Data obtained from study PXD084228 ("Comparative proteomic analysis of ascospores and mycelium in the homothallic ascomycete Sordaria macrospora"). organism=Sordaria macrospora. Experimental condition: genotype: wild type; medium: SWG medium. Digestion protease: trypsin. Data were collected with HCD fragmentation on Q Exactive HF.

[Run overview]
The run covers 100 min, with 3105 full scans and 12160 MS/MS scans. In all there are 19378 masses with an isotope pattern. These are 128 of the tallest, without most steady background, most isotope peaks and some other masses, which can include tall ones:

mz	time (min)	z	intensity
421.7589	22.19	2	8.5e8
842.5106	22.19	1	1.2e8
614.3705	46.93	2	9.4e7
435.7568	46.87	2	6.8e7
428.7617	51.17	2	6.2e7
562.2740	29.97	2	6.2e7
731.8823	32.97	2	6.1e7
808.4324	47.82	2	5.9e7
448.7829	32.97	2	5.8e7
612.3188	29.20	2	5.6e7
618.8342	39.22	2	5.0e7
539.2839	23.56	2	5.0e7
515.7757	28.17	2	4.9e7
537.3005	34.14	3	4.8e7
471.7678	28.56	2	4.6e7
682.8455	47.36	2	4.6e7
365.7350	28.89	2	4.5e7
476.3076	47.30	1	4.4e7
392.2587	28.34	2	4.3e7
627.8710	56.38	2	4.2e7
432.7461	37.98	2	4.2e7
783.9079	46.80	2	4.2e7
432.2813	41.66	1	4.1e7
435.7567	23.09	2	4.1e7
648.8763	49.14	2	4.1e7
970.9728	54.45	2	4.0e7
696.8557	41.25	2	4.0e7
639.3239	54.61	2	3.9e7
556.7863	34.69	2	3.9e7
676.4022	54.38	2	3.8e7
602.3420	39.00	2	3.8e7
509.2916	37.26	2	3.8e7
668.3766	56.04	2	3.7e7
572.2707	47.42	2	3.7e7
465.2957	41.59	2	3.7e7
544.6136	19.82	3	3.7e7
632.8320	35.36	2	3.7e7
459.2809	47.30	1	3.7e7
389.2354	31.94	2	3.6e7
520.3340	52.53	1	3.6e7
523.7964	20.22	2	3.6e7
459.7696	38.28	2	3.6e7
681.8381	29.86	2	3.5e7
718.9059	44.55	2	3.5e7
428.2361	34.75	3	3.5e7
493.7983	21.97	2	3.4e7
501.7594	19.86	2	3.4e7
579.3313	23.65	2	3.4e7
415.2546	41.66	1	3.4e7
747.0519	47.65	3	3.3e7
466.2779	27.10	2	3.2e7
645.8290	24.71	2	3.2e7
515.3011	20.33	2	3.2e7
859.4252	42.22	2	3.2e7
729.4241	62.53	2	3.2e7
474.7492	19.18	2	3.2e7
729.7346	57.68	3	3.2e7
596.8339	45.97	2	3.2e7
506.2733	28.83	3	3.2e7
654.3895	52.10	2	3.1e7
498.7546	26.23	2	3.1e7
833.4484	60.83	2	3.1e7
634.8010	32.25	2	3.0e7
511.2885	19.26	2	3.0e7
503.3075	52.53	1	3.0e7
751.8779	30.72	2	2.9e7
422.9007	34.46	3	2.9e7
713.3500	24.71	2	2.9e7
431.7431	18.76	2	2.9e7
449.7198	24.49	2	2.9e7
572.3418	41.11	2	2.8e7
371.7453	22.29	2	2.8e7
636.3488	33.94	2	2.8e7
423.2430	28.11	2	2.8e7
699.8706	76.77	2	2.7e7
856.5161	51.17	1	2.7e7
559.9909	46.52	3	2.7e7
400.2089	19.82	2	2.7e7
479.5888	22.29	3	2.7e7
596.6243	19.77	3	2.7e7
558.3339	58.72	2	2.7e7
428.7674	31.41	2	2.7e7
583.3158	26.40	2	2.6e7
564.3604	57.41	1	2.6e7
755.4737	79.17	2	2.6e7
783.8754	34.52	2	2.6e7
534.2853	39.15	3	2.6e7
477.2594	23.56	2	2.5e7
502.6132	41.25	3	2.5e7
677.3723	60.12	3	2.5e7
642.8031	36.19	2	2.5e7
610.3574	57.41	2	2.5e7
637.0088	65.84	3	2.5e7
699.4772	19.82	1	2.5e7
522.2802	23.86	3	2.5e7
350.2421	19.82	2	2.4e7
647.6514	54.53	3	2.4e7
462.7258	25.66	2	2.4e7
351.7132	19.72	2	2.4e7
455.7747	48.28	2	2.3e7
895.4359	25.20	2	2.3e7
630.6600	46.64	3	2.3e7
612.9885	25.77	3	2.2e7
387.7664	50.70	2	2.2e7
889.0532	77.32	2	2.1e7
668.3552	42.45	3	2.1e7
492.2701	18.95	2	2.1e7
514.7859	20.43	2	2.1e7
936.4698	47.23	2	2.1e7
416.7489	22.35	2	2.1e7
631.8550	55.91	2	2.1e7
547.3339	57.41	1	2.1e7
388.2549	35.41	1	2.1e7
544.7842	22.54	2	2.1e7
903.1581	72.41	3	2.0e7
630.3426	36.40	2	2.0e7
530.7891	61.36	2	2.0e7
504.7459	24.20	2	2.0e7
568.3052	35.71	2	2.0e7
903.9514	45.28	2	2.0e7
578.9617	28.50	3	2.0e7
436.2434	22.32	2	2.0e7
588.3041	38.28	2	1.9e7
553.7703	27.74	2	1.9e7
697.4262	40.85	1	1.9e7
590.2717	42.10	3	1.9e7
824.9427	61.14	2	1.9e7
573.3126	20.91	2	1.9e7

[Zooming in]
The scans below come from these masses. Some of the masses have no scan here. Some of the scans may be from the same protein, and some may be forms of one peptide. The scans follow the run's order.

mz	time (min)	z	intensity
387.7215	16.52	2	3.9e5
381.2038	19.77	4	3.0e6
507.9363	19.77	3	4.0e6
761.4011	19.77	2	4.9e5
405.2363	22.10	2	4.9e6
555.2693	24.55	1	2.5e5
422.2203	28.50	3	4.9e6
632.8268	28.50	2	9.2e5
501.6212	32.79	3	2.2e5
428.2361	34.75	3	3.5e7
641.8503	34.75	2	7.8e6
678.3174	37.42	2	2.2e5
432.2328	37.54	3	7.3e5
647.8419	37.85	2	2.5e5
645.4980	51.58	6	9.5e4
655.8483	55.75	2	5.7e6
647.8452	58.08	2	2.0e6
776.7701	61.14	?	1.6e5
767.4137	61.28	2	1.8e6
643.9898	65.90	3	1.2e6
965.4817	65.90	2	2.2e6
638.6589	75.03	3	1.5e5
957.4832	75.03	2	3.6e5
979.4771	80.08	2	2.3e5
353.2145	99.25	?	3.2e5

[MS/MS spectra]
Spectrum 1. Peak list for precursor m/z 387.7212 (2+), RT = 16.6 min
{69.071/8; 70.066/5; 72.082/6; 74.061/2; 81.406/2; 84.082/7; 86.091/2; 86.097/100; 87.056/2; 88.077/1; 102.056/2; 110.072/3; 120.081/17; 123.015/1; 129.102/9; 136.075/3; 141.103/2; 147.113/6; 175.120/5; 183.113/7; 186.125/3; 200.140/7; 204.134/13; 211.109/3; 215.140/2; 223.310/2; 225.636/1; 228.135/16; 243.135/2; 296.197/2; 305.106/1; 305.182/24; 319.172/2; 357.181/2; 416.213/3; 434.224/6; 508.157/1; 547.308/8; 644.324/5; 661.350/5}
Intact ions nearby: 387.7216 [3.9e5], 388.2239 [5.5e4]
Assignment: INLETGK - 99%
Source protein: 40S ribosomal protein S4 (SMACR_05267, A0A8S9A292)
Peak labels: 147.11 y1 +K; 204.13 y2 +G; 305.18 y3 +T; 434.22 y4 +E; 547.31 y5 +L; 661.35 y6 +N; 228.14 b2 +IN; 129.10 y1-H2O; 186.13 y2-H2O; 416.21 y4-H2O; 644.32 y6-NH3; 211.11 b2-NH3; 200.14 a2; 215.14 internal LE-CO; 243.14 internal LE; 74.06 imm. T; 84.08 imm. K-NH3; 86.10 imm. L/I; 87.06 imm. N; 102.06 imm. E

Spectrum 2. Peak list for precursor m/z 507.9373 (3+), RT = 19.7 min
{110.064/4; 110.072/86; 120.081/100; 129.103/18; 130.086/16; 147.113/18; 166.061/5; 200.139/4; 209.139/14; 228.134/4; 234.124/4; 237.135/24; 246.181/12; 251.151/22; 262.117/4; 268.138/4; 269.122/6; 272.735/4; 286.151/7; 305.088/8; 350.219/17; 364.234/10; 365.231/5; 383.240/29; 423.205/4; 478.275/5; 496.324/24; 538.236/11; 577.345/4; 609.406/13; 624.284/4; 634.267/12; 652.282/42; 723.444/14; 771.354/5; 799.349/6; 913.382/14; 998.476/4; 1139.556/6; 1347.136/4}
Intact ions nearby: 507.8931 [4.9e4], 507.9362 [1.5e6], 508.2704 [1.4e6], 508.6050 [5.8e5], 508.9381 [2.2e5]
Assignment: ERHDGGFNIIHVK - 99%
Source protein: 40S ribosomal protein S4 (SMACR_05267, A0A8S9A292)
Peak labels: 147.11 y1 +K; 246.18 y2 +V; 383.24 y3 +H; 496.32 y4 +I; 609.41 y5 +I; 723.44 y6 +N; 286.15 b2 +ER; 423.21 b3 +H; 538.24 b4 +D; 652.28 b6 +GG; 799.35 b7 +F; 913.38 b8 +N; 1139.56 b10 +II; 129.10 y1-H2O; 130.09 y1-NH3; 365.23 y3-H2O; 268.14 b2-H2O; 269.12 b2-NH3; 634.27 b6-H2O; 624.28 a6; 771.35 a7; 200.14 internal NI-CO; 209.14 internal HV-CO; 228.13 internal NI; 234.12 internal FN-CO; 237.14 internal HV; 251.15 internal IH; 262.12 internal FN; 350.22 internal IHV; 364.23 internal IIH; 478.28 internal NIIH; 110.07 imm. H; 120.08 imm. F

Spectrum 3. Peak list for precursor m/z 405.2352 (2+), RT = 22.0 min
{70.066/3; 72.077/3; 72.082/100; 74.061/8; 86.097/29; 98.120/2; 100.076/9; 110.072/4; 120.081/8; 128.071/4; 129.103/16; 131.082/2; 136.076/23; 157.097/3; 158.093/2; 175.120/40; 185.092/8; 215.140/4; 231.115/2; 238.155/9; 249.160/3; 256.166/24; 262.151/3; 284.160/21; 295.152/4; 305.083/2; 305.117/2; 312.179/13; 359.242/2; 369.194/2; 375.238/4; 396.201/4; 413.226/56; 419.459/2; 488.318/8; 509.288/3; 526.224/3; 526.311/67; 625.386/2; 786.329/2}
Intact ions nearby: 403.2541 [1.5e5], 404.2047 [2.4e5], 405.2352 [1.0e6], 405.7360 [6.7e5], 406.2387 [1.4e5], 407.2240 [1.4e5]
Assignment: [Formyl]-VGVITHR - 90%
Source protein: 40S ribosomal protein S4 (SMACR_05267, A0A8S9A292)
Peak labels: 175.12 y1 +R; 312.18 y2 +H; 413.23 y3 +T; 526.31 y4 +I; 625.39 y5 +V; 128.07 b1 +[Formyl]-V; 185.09 b2 +G; 284.16 b3 +V; 158.09 y1-NH3; 295.15 y2-NH3; 396.20 y3-NH3; 509.29 y4-NH3; 100.08 a1; 157.10 a2; 256.17 a3; 215.14 internal IT; 72.08 imm. V; 74.06 imm. T; 86.10 imm. L/I; 110.07 imm. H

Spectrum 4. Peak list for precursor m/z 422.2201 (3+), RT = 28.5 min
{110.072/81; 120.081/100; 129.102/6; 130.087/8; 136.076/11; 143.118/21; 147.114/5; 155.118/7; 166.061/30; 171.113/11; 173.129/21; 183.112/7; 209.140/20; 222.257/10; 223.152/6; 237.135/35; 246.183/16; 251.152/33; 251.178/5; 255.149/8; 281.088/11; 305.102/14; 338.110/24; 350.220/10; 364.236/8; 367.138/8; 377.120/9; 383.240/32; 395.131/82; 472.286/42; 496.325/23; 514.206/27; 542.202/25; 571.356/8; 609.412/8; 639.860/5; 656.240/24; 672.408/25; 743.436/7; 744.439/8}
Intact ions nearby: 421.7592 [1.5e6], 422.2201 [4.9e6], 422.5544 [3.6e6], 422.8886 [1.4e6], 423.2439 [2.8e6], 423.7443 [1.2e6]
Compared with scan 2, the neutral mass is about 257.15 Da lighter. The peaks in common include scan 2's y1, y2, y3, y4 and y5. Moved by the same mass: that scan's b4 to 281.09 (b2 here), b6 to 395.13 (b4 here), b7 to 542.20 (b5 here), b8 to 656.24 (b6 here).
Assignment: [Formyl]-HDGGFNIIHVK - 90%
Source protein: 40S ribosomal protein S4 (SMACR_05267, A0A8S9A292)
Peak labels: 147.11 y1 +K; 246.18 y2 +V; 383.24 y3 +H; 496.33 y4 +I; 609.41 y5 +I; 166.06 b1 +[Formyl]-H; 281.09 b2 +D; 338.11 b3 +G; 395.13 b4 +G; 542.20 b5 +F; 656.24 b6 +N; 129.10 y1-H2O; 130.09 y1-NH3; 377.12 b4-H2O; 367.14 a4; 514.21 a5; 209.14 internal HV-CO; 237.14 internal HV; 251.15 internal IH; 350.22 internal IHV; 364.24 internal IIH; 110.07 imm. H; 120.08 imm. F

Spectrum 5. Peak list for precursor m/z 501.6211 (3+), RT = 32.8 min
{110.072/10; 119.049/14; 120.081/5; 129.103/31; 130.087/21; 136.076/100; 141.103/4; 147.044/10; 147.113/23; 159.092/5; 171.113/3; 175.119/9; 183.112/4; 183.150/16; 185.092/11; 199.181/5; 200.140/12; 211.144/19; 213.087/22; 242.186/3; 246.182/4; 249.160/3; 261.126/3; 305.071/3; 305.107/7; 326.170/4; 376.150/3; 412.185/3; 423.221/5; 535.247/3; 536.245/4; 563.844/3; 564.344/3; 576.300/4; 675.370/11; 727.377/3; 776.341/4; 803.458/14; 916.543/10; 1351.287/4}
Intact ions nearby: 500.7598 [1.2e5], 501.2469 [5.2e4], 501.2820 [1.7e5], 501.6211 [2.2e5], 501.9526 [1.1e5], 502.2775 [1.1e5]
Assignment: YPDPLIKVNDTVK isolated at M+1 - 90%
Source protein: 40S ribosomal protein S4 (SMACR_05267, A0A8S9A292)
Peak labels: 147.11 y1 +K; 246.18 y2 +V; 576.30 y5 +NDT; 675.37 y6 +V; 803.46 y7 +K; 916.54 y8 +I; 563.84 y10^2 +PL; 261.13 b2 +YP; 376.15 b3 +D; 129.10 y1-H2O; 130.09 y1-NH3; 183.15 internal PL-CO; 185.09 internal PD-CO; 211.14 internal PL; 213.09 internal PD; 242.19 internal IK; 326.17 internal DPL; 423.22 internal PDPL; 136.08 imm. Y; 564.34 y10^2 13C

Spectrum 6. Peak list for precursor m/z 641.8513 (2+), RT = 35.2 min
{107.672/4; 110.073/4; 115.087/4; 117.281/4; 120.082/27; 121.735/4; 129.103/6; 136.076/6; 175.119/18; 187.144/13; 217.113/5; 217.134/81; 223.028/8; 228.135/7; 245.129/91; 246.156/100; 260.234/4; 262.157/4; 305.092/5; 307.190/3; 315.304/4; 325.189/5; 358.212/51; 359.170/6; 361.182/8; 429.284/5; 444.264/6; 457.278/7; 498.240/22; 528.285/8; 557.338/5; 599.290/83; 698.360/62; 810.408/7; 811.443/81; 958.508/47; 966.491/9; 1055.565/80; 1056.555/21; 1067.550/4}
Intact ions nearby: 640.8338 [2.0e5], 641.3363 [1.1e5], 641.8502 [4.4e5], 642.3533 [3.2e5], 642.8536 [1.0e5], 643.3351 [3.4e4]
Assignment: GGIPFLVTHDAR - 99%
Source protein: 40S ribosomal protein S4 (SMACR_05267, A0A8S9A292)
Peak labels: 175.12 y1 +R; 246.16 y2 +A; 361.18 y3 +D; 498.24 y4 +H; 599.29 y5 +T; 698.36 y6 +V; 811.44 y7 +L; 958.51 y8 +F; 1055.57 y9 +P; 528.29 y9^2; 228.14 b3 +GGI; 325.19 b4 +P; 217.13 internal PF-CO; 245.13 internal PF; 358.21 internal IPF; 457.28 internal PFLV; 110.07 imm. H; 120.08 imm. F

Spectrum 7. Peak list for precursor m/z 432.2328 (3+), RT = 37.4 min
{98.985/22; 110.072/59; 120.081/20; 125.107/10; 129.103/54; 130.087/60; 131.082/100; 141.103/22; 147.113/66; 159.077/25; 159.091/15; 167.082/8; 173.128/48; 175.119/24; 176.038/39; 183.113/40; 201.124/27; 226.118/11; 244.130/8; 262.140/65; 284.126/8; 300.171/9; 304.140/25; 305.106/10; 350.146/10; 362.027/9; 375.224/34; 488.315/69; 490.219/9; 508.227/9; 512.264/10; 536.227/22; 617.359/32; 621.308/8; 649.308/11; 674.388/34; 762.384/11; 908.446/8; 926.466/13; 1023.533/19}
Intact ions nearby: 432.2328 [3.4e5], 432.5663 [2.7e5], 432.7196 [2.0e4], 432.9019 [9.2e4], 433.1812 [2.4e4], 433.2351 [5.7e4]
Assignment: LSAPS[Formyl]HWLLDK - 85%
Source protein: 40S ribosomal protein S4 (SMACR_05267, A0A8S9A292)
Peak labels: 147.11 y1 +K; 262.14 y2 +D; 375.22 y3 +L; 488.32 y4 +L; 674.39 y5 +W; 926.47 y7 +S[Formyl]H; 1023.53 y8 +P; 512.26 y8^2; 201.12 b2 +LS; 621.31 b6; 129.10 y1-H2O; 130.09 y1-NH3; 244.13 y2-H2O; 908.45 y7-H2O; 183.11 b2-H2O; 173.13 a2; 131.08 internal SA-CO; 159.08 internal SA; 284.13 internal APS[Formyl]; 300.17 internal WL; 350.15 internal PS[Formyl]H; 536.23 internal PS[Formyl]HW; 649.31 internal PS[Formyl]HWL; 110.07 imm. H; 159.09 imm. W

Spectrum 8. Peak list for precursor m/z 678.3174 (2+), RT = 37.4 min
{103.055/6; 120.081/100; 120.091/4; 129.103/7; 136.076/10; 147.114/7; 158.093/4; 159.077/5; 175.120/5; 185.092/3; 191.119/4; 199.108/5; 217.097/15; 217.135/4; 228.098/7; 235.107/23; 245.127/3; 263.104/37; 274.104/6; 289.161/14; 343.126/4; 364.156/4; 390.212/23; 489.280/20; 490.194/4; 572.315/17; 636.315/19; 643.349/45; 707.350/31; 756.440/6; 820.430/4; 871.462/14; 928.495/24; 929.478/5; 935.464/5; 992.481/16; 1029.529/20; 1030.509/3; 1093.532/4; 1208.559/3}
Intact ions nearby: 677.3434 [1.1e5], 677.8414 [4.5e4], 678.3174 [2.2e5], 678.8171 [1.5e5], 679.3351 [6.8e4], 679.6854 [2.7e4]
Assignment: FDTGS[Formyl]IAM[Oxidation]VTGGR - 90%
Source protein: 40S ribosomal protein S4 (SMACR_05267, A0A8S9A292)
Peak labels: 175.12 y1 +R; 289.16 y3 +GG; 390.21 y4 +T; 489.28 y5 +V; 636.32 y6 +M[Oxidation]; 707.35 y7 +A; 820.43 y8 +I; 935.46 y9 +S[Formyl]; 992.48 y10 +G; 1093.53 y11 +T; 1208.56 y12 +D; 263.10 b2 +FD; 364.16 b3 +T; 158.09 y1-NH3; 572.32 y6-CH4SO; 643.35 y7-CH4SO; 756.44 y8-CH4SO; 871.46 y9-CH4SO; 1029.53 y11-CH4SO; 235.11 a2; 159.08 internal TG; 274.10 internal DTG; 120.08 imm. F

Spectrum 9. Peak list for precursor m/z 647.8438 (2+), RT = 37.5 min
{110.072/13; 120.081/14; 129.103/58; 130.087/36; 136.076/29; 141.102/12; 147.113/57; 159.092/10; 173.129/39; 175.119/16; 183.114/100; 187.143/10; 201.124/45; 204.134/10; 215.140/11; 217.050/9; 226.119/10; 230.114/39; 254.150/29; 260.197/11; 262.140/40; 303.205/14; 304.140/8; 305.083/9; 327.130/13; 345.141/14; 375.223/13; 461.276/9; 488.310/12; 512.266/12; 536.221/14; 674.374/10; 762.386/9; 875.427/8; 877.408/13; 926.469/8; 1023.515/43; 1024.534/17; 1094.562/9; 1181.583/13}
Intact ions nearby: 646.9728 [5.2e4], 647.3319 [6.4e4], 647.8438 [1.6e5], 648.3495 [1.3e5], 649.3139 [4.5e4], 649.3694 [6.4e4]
The same neutral mass as scan 7, at another charge and at about the same time. Recurring here: that scan's y1, y2, y3, y4, y5, y7, y8 and y8^2.
Assignment: LSAPS[Formyl]HWLLDK - 85%
Source protein: 40S ribosomal protein S4 (SMACR_05267, A0A8S9A292)
Peak labels: 147.11 y1 +K; 262.14 y2 +D; 375.22 y3 +L; 488.31 y4 +L; 674.37 y5 +W; 926.47 y7 +S[Formyl]H; 1023.52 y8 +P; 512.27 y8^2; 1094.56 y9 +A; 1181.58 y10 +S; 201.12 b2 +LS; 129.10 y1-H2O; 130.09 y1-NH3; 183.11 b2-H2O; 254.15 b3-H2O; 173.13 a2; 536.22 internal PS[Formyl]HW; 110.07 imm. H; 159.09 imm. W

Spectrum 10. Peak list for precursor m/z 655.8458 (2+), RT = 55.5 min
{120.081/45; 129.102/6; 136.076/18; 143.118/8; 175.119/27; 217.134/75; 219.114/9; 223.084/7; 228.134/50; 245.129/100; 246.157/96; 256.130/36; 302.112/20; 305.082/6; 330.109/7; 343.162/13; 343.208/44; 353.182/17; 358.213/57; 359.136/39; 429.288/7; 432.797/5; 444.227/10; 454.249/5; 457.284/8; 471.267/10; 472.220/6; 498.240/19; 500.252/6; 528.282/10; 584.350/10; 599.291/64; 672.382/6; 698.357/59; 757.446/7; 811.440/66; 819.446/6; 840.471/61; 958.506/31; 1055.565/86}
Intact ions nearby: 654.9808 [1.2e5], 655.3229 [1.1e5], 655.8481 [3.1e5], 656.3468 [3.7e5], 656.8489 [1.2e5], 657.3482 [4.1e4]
Against scan 6, the neutral mass is about 27.99 Da heavier. The peaks in common include scan 6's y2, y4, y5, y6, y7, y8, y9 and y9^2. Moved by the same mass: scan 6's b3 to 256.13, b4 to 353.18.
Assignment: [Formyl]-GGIPFLVTHDAR - 80%
Source protein: 40S ribosomal protein S4 (SMACR_05267, A0A8S9A292), if the peptide is right
Peak labels: 175.12 y1 +R; 246.16 y2 +A; 498.24 y4 +HD; 599.29 y5 +T; 698.36 y6 +V; 811.44 y7 +L; 958.51 y8 +F; 1055.57 y9 +P; 528.28 y9^2; 256.13 b3 +[Formyl]-GGI; 353.18 b4 +P; 500.25 b5 +F; 228.13 a3; 217.13 internal PF-CO; 245.13 internal PF; 358.21 internal IPF; 457.28 internal PFLV; 120.08 imm. F

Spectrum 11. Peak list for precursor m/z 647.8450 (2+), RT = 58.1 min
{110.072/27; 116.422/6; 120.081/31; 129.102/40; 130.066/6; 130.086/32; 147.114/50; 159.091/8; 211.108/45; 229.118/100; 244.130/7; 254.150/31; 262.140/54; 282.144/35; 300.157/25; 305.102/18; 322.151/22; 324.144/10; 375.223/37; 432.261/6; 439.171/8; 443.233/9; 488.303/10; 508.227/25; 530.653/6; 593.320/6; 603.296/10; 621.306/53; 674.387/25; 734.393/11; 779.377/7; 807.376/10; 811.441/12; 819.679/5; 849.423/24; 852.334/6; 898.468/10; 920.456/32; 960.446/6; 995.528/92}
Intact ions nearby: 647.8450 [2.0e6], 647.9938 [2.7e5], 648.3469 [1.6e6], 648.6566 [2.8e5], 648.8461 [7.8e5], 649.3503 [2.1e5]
Same neutral mass as scan 7, in a different charge state, but 21 min later. A modification may sit on another residue here, which would move the fragments between the two sites. The peaks in common include scan 7's b6, y1, y2, y3, y4 and y5.
Assignment: [Formyl]-LSAPSHWLLDK - 80%; LS[Formyl]APSHWLLDK - 10%
Positional isomers that this scan does not fully resolve.
Source protein: 40S ribosomal protein S4 (SMACR_05267, A0A8S9A292)
Peak labels under the best match: 147.11 y1 +K; 262.14 y2 +D; 375.22 y3 +L; 488.30 y4 +L; 674.39 y5 +W; 811.44 y6 +H; 898.47 y7 +S; 995.53 y8 +P; 229.12 b2 +[Formyl]-LS; 300.16 b3 +A; 621.31 b6 +PSH; 807.38 b7 +W; 920.46 b8 +L; 129.10 y1-H2O; 130.09 y1-NH3; 244.13 y2-H2O; 211.11 b2-H2O; 282.14 b3-H2O; 603.30 b6-H2O; 779.38 a7; 322.15 internal PSH; 324.14 internal HW; 508.23 internal PSHW; 734.39 internal PSHWLL; 110.07 imm. H; 159.09 imm. W

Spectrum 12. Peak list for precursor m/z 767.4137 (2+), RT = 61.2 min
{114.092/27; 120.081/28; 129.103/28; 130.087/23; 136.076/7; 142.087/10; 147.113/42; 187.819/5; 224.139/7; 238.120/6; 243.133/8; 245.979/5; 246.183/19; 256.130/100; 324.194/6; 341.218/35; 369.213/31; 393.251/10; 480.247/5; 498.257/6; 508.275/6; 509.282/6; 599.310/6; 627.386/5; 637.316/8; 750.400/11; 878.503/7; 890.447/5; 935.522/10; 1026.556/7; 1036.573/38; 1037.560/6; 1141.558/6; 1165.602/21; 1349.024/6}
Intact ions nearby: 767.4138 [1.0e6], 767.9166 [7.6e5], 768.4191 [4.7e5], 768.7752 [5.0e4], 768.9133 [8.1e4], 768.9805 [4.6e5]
Assignment: [Formyl]-INLETGKIEDFVK - 85%
Source protein: 40S ribosomal protein S4 (SMACR_05267, A0A8S9A292)
Peak labels: 147.11 y1 +K; 246.18 y2 +V; 393.25 y3 +F; 508.28 y4 +D; 637.32 y5 +E; 750.40 y6 +I; 878.50 y7 +K; 935.52 y8 +G; 1036.57 y9 +T; 1165.60 y10 +E; 142.09 b1 +[Formyl]-I; 256.13 b2 +N; 369.21 b3 +L; 498.26 b4 +E; 599.31 b5 +T; 1026.56 b9; 1141.56 b10 +D; 129.10 y1-H2O; 130.09 y1-NH3; 238.12 b2-H2O; 480.25 b4-H2O; 114.09 a1; 341.22 a3; 243.13 internal LE; 120.08 imm. F

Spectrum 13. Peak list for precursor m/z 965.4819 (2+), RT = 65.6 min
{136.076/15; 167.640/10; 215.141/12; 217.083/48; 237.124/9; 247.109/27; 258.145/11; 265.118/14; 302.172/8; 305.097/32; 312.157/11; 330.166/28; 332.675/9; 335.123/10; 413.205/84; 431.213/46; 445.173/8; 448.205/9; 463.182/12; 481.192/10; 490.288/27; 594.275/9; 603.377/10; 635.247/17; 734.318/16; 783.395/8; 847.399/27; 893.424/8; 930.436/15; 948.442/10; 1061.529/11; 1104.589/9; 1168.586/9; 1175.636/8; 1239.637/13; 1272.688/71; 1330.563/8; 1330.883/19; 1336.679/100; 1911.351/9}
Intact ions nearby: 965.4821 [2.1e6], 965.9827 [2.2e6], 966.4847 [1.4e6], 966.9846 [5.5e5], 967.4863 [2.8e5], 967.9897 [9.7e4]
Assignment: TDITYPAGFM[Oxidation]DVITIEK - 99%
Source protein: 40S ribosomal protein S4 (SMACR_05267, A0A8S9A292)
Peak labels: 490.29 y4; 603.38 y5 +I; 1168.59 y10; 1239.64 y11 +A; 1336.68 y12 +P; 217.08 b2 +TD; 330.17 b3 +I; 431.21 b4 +T; 594.28 b5 +Y; 258.15 y2-H2O; 1104.59 y10-CH4SO; 1175.64 y11-CH4SO; 1272.69 y12-CH4SO; 312.16 b3-H2O; 413.21 b4-H2O; 948.44 b9-H2O; 302.17 a3; 215.14 internal IT; 237.12 internal TY-CO; 247.11 internal TY-H2O; 265.12 internal TY; 635.25 internal PAGFM[Oxidation]D; 136.08 imm. Y

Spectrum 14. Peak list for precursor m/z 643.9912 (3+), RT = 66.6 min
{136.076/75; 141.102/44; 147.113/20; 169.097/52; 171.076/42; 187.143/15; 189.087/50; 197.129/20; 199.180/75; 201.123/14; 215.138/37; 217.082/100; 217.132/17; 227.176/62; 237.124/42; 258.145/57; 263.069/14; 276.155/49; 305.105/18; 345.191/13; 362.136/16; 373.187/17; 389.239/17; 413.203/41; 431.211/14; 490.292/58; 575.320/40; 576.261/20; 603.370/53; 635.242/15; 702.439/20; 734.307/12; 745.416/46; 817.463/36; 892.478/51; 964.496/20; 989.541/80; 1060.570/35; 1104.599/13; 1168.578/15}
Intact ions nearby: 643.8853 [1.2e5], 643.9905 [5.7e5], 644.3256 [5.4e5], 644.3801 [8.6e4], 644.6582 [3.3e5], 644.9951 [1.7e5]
Same neutral mass as scan 13, at another charge. The peaks in common include that scan's b2, b4, y4, y5 and y10.
Assignment: TDITYPAGFM[Oxidation]DVITIEK - 99%
Source protein: 40S ribosomal protein S4 (SMACR_05267, A0A8S9A292)
Peak labels: 147.11 y1 +K; 276.16 y2 +E; 389.24 y3 +I; 490.29 y4 +T; 603.37 y5 +I; 702.44 y6 +V; 817.46 y7 +D; 964.50 y8 +M[Oxidation]; 1168.58 y10 +GF; 217.08 b2 +TD; 431.21 b4 +IT; 258.15 y2-H2O; 1104.60 y10-CH4SO; 413.20 b4-H2O; 576.26 b5-H2O; 189.09 a2; 141.10 internal PA-CO; 169.10 internal PA; 187.14 internal IT-CO; 197.13 internal IT-H2O; 215.14 internal IT; 263.07 internal M[Oxidation]D; 362.14 internal M[Oxidation]DV; 373.19 internal PAGF; 136.08 imm. Y

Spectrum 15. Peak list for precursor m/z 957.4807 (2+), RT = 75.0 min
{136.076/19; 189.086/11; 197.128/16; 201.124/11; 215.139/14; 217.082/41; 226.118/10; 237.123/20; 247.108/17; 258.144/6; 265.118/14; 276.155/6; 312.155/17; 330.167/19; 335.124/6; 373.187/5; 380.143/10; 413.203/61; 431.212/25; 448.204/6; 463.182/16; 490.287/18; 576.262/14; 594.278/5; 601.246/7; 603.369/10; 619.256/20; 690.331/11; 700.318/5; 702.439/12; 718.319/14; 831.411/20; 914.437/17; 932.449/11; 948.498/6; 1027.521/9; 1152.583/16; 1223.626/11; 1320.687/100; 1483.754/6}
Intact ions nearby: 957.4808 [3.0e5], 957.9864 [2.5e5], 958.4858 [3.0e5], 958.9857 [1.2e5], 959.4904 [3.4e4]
Against scan 13, the neutral mass is about 16.00 Da lighter. The peaks in common include that scan's b2, b3, b4, b5, y4 and y5. Moved by the same mass: that scan's y10 to 1152.58, y11 to 1223.63, y12 to 1320.69.
Assignment: TDITYPAGFMDVITIEK - 99%
Source protein: 40S ribosomal protein S4 (SMACR_05267, A0A8S9A292)
Peak labels: 276.16 y2 +EK; 490.29 y4 +TI; 603.37 y5 +I; 702.44 y6 +V; 948.50 y8 +MD; 1152.58 y10 +GF; 1223.63 y11 +A; 1320.69 y12 +P; 1483.75 y13 +Y; 217.08 b2 +TD; 330.17 b3 +I; 431.21 b4 +T; 594.28 b5 +Y; 258.14 y2-H2O; 312.16 b3-H2O; 413.20 b4-H2O; 576.26 b5-H2O; 189.09 a2; 197.13 internal IT-H2O; 215.14 internal IT; 226.12 internal PAG; 237.12 internal TY-CO; 247.11 internal TY-H2O; 265.12 internal TY; 373.19 internal PAGF; 619.26 internal PAGFMD; 136.08 imm. Y

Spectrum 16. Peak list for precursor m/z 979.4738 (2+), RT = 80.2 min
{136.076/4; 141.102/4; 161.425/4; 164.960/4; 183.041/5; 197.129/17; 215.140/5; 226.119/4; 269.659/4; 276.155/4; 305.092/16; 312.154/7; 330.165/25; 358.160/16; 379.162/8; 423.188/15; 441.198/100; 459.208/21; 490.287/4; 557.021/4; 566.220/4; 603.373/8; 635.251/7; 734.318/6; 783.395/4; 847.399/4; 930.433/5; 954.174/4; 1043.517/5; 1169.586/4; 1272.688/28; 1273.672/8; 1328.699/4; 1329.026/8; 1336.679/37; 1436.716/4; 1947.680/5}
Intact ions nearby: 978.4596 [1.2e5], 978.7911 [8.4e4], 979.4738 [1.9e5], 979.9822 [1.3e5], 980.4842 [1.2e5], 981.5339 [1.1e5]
Assignment: [Formyl]-TDITYPAGFM[Oxidation]DVITIEK - 35%
Source protein: 40S ribosomal protein S4 (SMACR_05267, A0A8S9A292), if the peptide is right
Peak labels: 276.16 y2 +EK; 490.29 y4 +TI; 603.37 y5 +I; 1336.68 y12; 358.16 b3 +[Formyl]-TDI; 459.21 b4 +T; 1272.69 y12-CH4SO; 441.20 b4-H2O; 330.17 a3; 197.13 internal IT-H2O; 215.14 internal IT; 226.12 internal PAG; 635.25 internal PAGFM[Oxidation]D; 136.08 imm. Y

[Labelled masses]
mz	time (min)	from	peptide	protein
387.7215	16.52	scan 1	INLETGK	40S ribosomal protein S4 (A0A8S9A292)
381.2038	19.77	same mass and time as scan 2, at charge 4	ERHDGGFNIIHVK	40S ribosomal protein S4 (A0A8S9A292)
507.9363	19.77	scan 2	ERHDGGFNIIHVK	40S ribosomal protein S4 (A0A8S9A292)
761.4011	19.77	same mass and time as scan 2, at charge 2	ERHDGGFNIIHVK	40S ribosomal protein S4 (A0A8S9A292)
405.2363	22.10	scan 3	[Formyl]-VGVITHR	40S ribosomal protein S4 (A0A8S9A292)
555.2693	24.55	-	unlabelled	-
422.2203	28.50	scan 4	[Formyl]-HDGGFNIIHVK	40S ribosomal protein S4 (A0A8S9A292)
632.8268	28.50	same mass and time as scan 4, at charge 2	[Formyl]-HDGGFNIIHVK	40S ribosomal protein S4 (A0A8S9A292)
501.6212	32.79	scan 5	YPDPLIKVNDTVK isolated at M+1	40S ribosomal protein S4 (A0A8S9A292)
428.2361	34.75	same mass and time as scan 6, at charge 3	GGIPFLVTHDAR	40S ribosomal protein S4 (A0A8S9A292)
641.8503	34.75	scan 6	GGIPFLVTHDAR	40S ribosomal protein S4 (A0A8S9A292)
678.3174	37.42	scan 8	FDTGS[Formyl]IAM[Oxidation]VTGGR	40S ribosomal protein S4 (A0A8S9A292)
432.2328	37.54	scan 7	LSAPS[Formyl]HWLLDK	40S ribosomal protein S4 (A0A8S9A292)
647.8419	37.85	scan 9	LSAPS[Formyl]HWLLDK	40S ribosomal protein S4 (A0A8S9A292)
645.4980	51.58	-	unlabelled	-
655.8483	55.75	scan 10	[Formyl]-GGIPFLVTHDAR (uncertain)	40S ribosomal protein S4 (A0A8S9A292), if the peptide is right
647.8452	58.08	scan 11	[Formyl]-LSAPSHWLLDK (site uncertain)	40S ribosomal protein S4 (A0A8S9A292)
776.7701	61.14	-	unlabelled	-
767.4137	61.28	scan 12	[Formyl]-INLETGKIEDFVK	40S ribosomal protein S4 (A0A8S9A292)
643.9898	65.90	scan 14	TDITYPAGFM[Oxidation]DVITIEK	40S ribosomal protein S4 (A0A8S9A292)
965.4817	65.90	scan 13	TDITYPAGFM[Oxidation]DVITIEK	40S ribosomal protein S4 (A0A8S9A292)
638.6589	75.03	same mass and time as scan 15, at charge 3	TDITYPAGFMDVITIEK	40S ribosomal protein S4 (A0A8S9A292)
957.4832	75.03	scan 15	TDITYPAGFMDVITIEK	40S ribosomal protein S4 (A0A8S9A292)
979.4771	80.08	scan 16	[Formyl]-TDITYPAGFM[Oxidation]DVITIEK (only a guess)	40S ribosomal protein S4 (A0A8S9A292), if the peptide is right
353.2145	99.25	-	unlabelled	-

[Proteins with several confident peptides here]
- Scans 1, 2, 3, 4, 5, 6, 7, 8, 9, 11, 12, 13, 14 and 15: 10 peptides of 40S ribosomal protein S4 (SMACR_05267, A0A8S9A292). These scans cover residues 12-22, 78-94, 134-145, 149-187 and 192-211 of its 261 residues. Scans 10 and 16 may belong here too.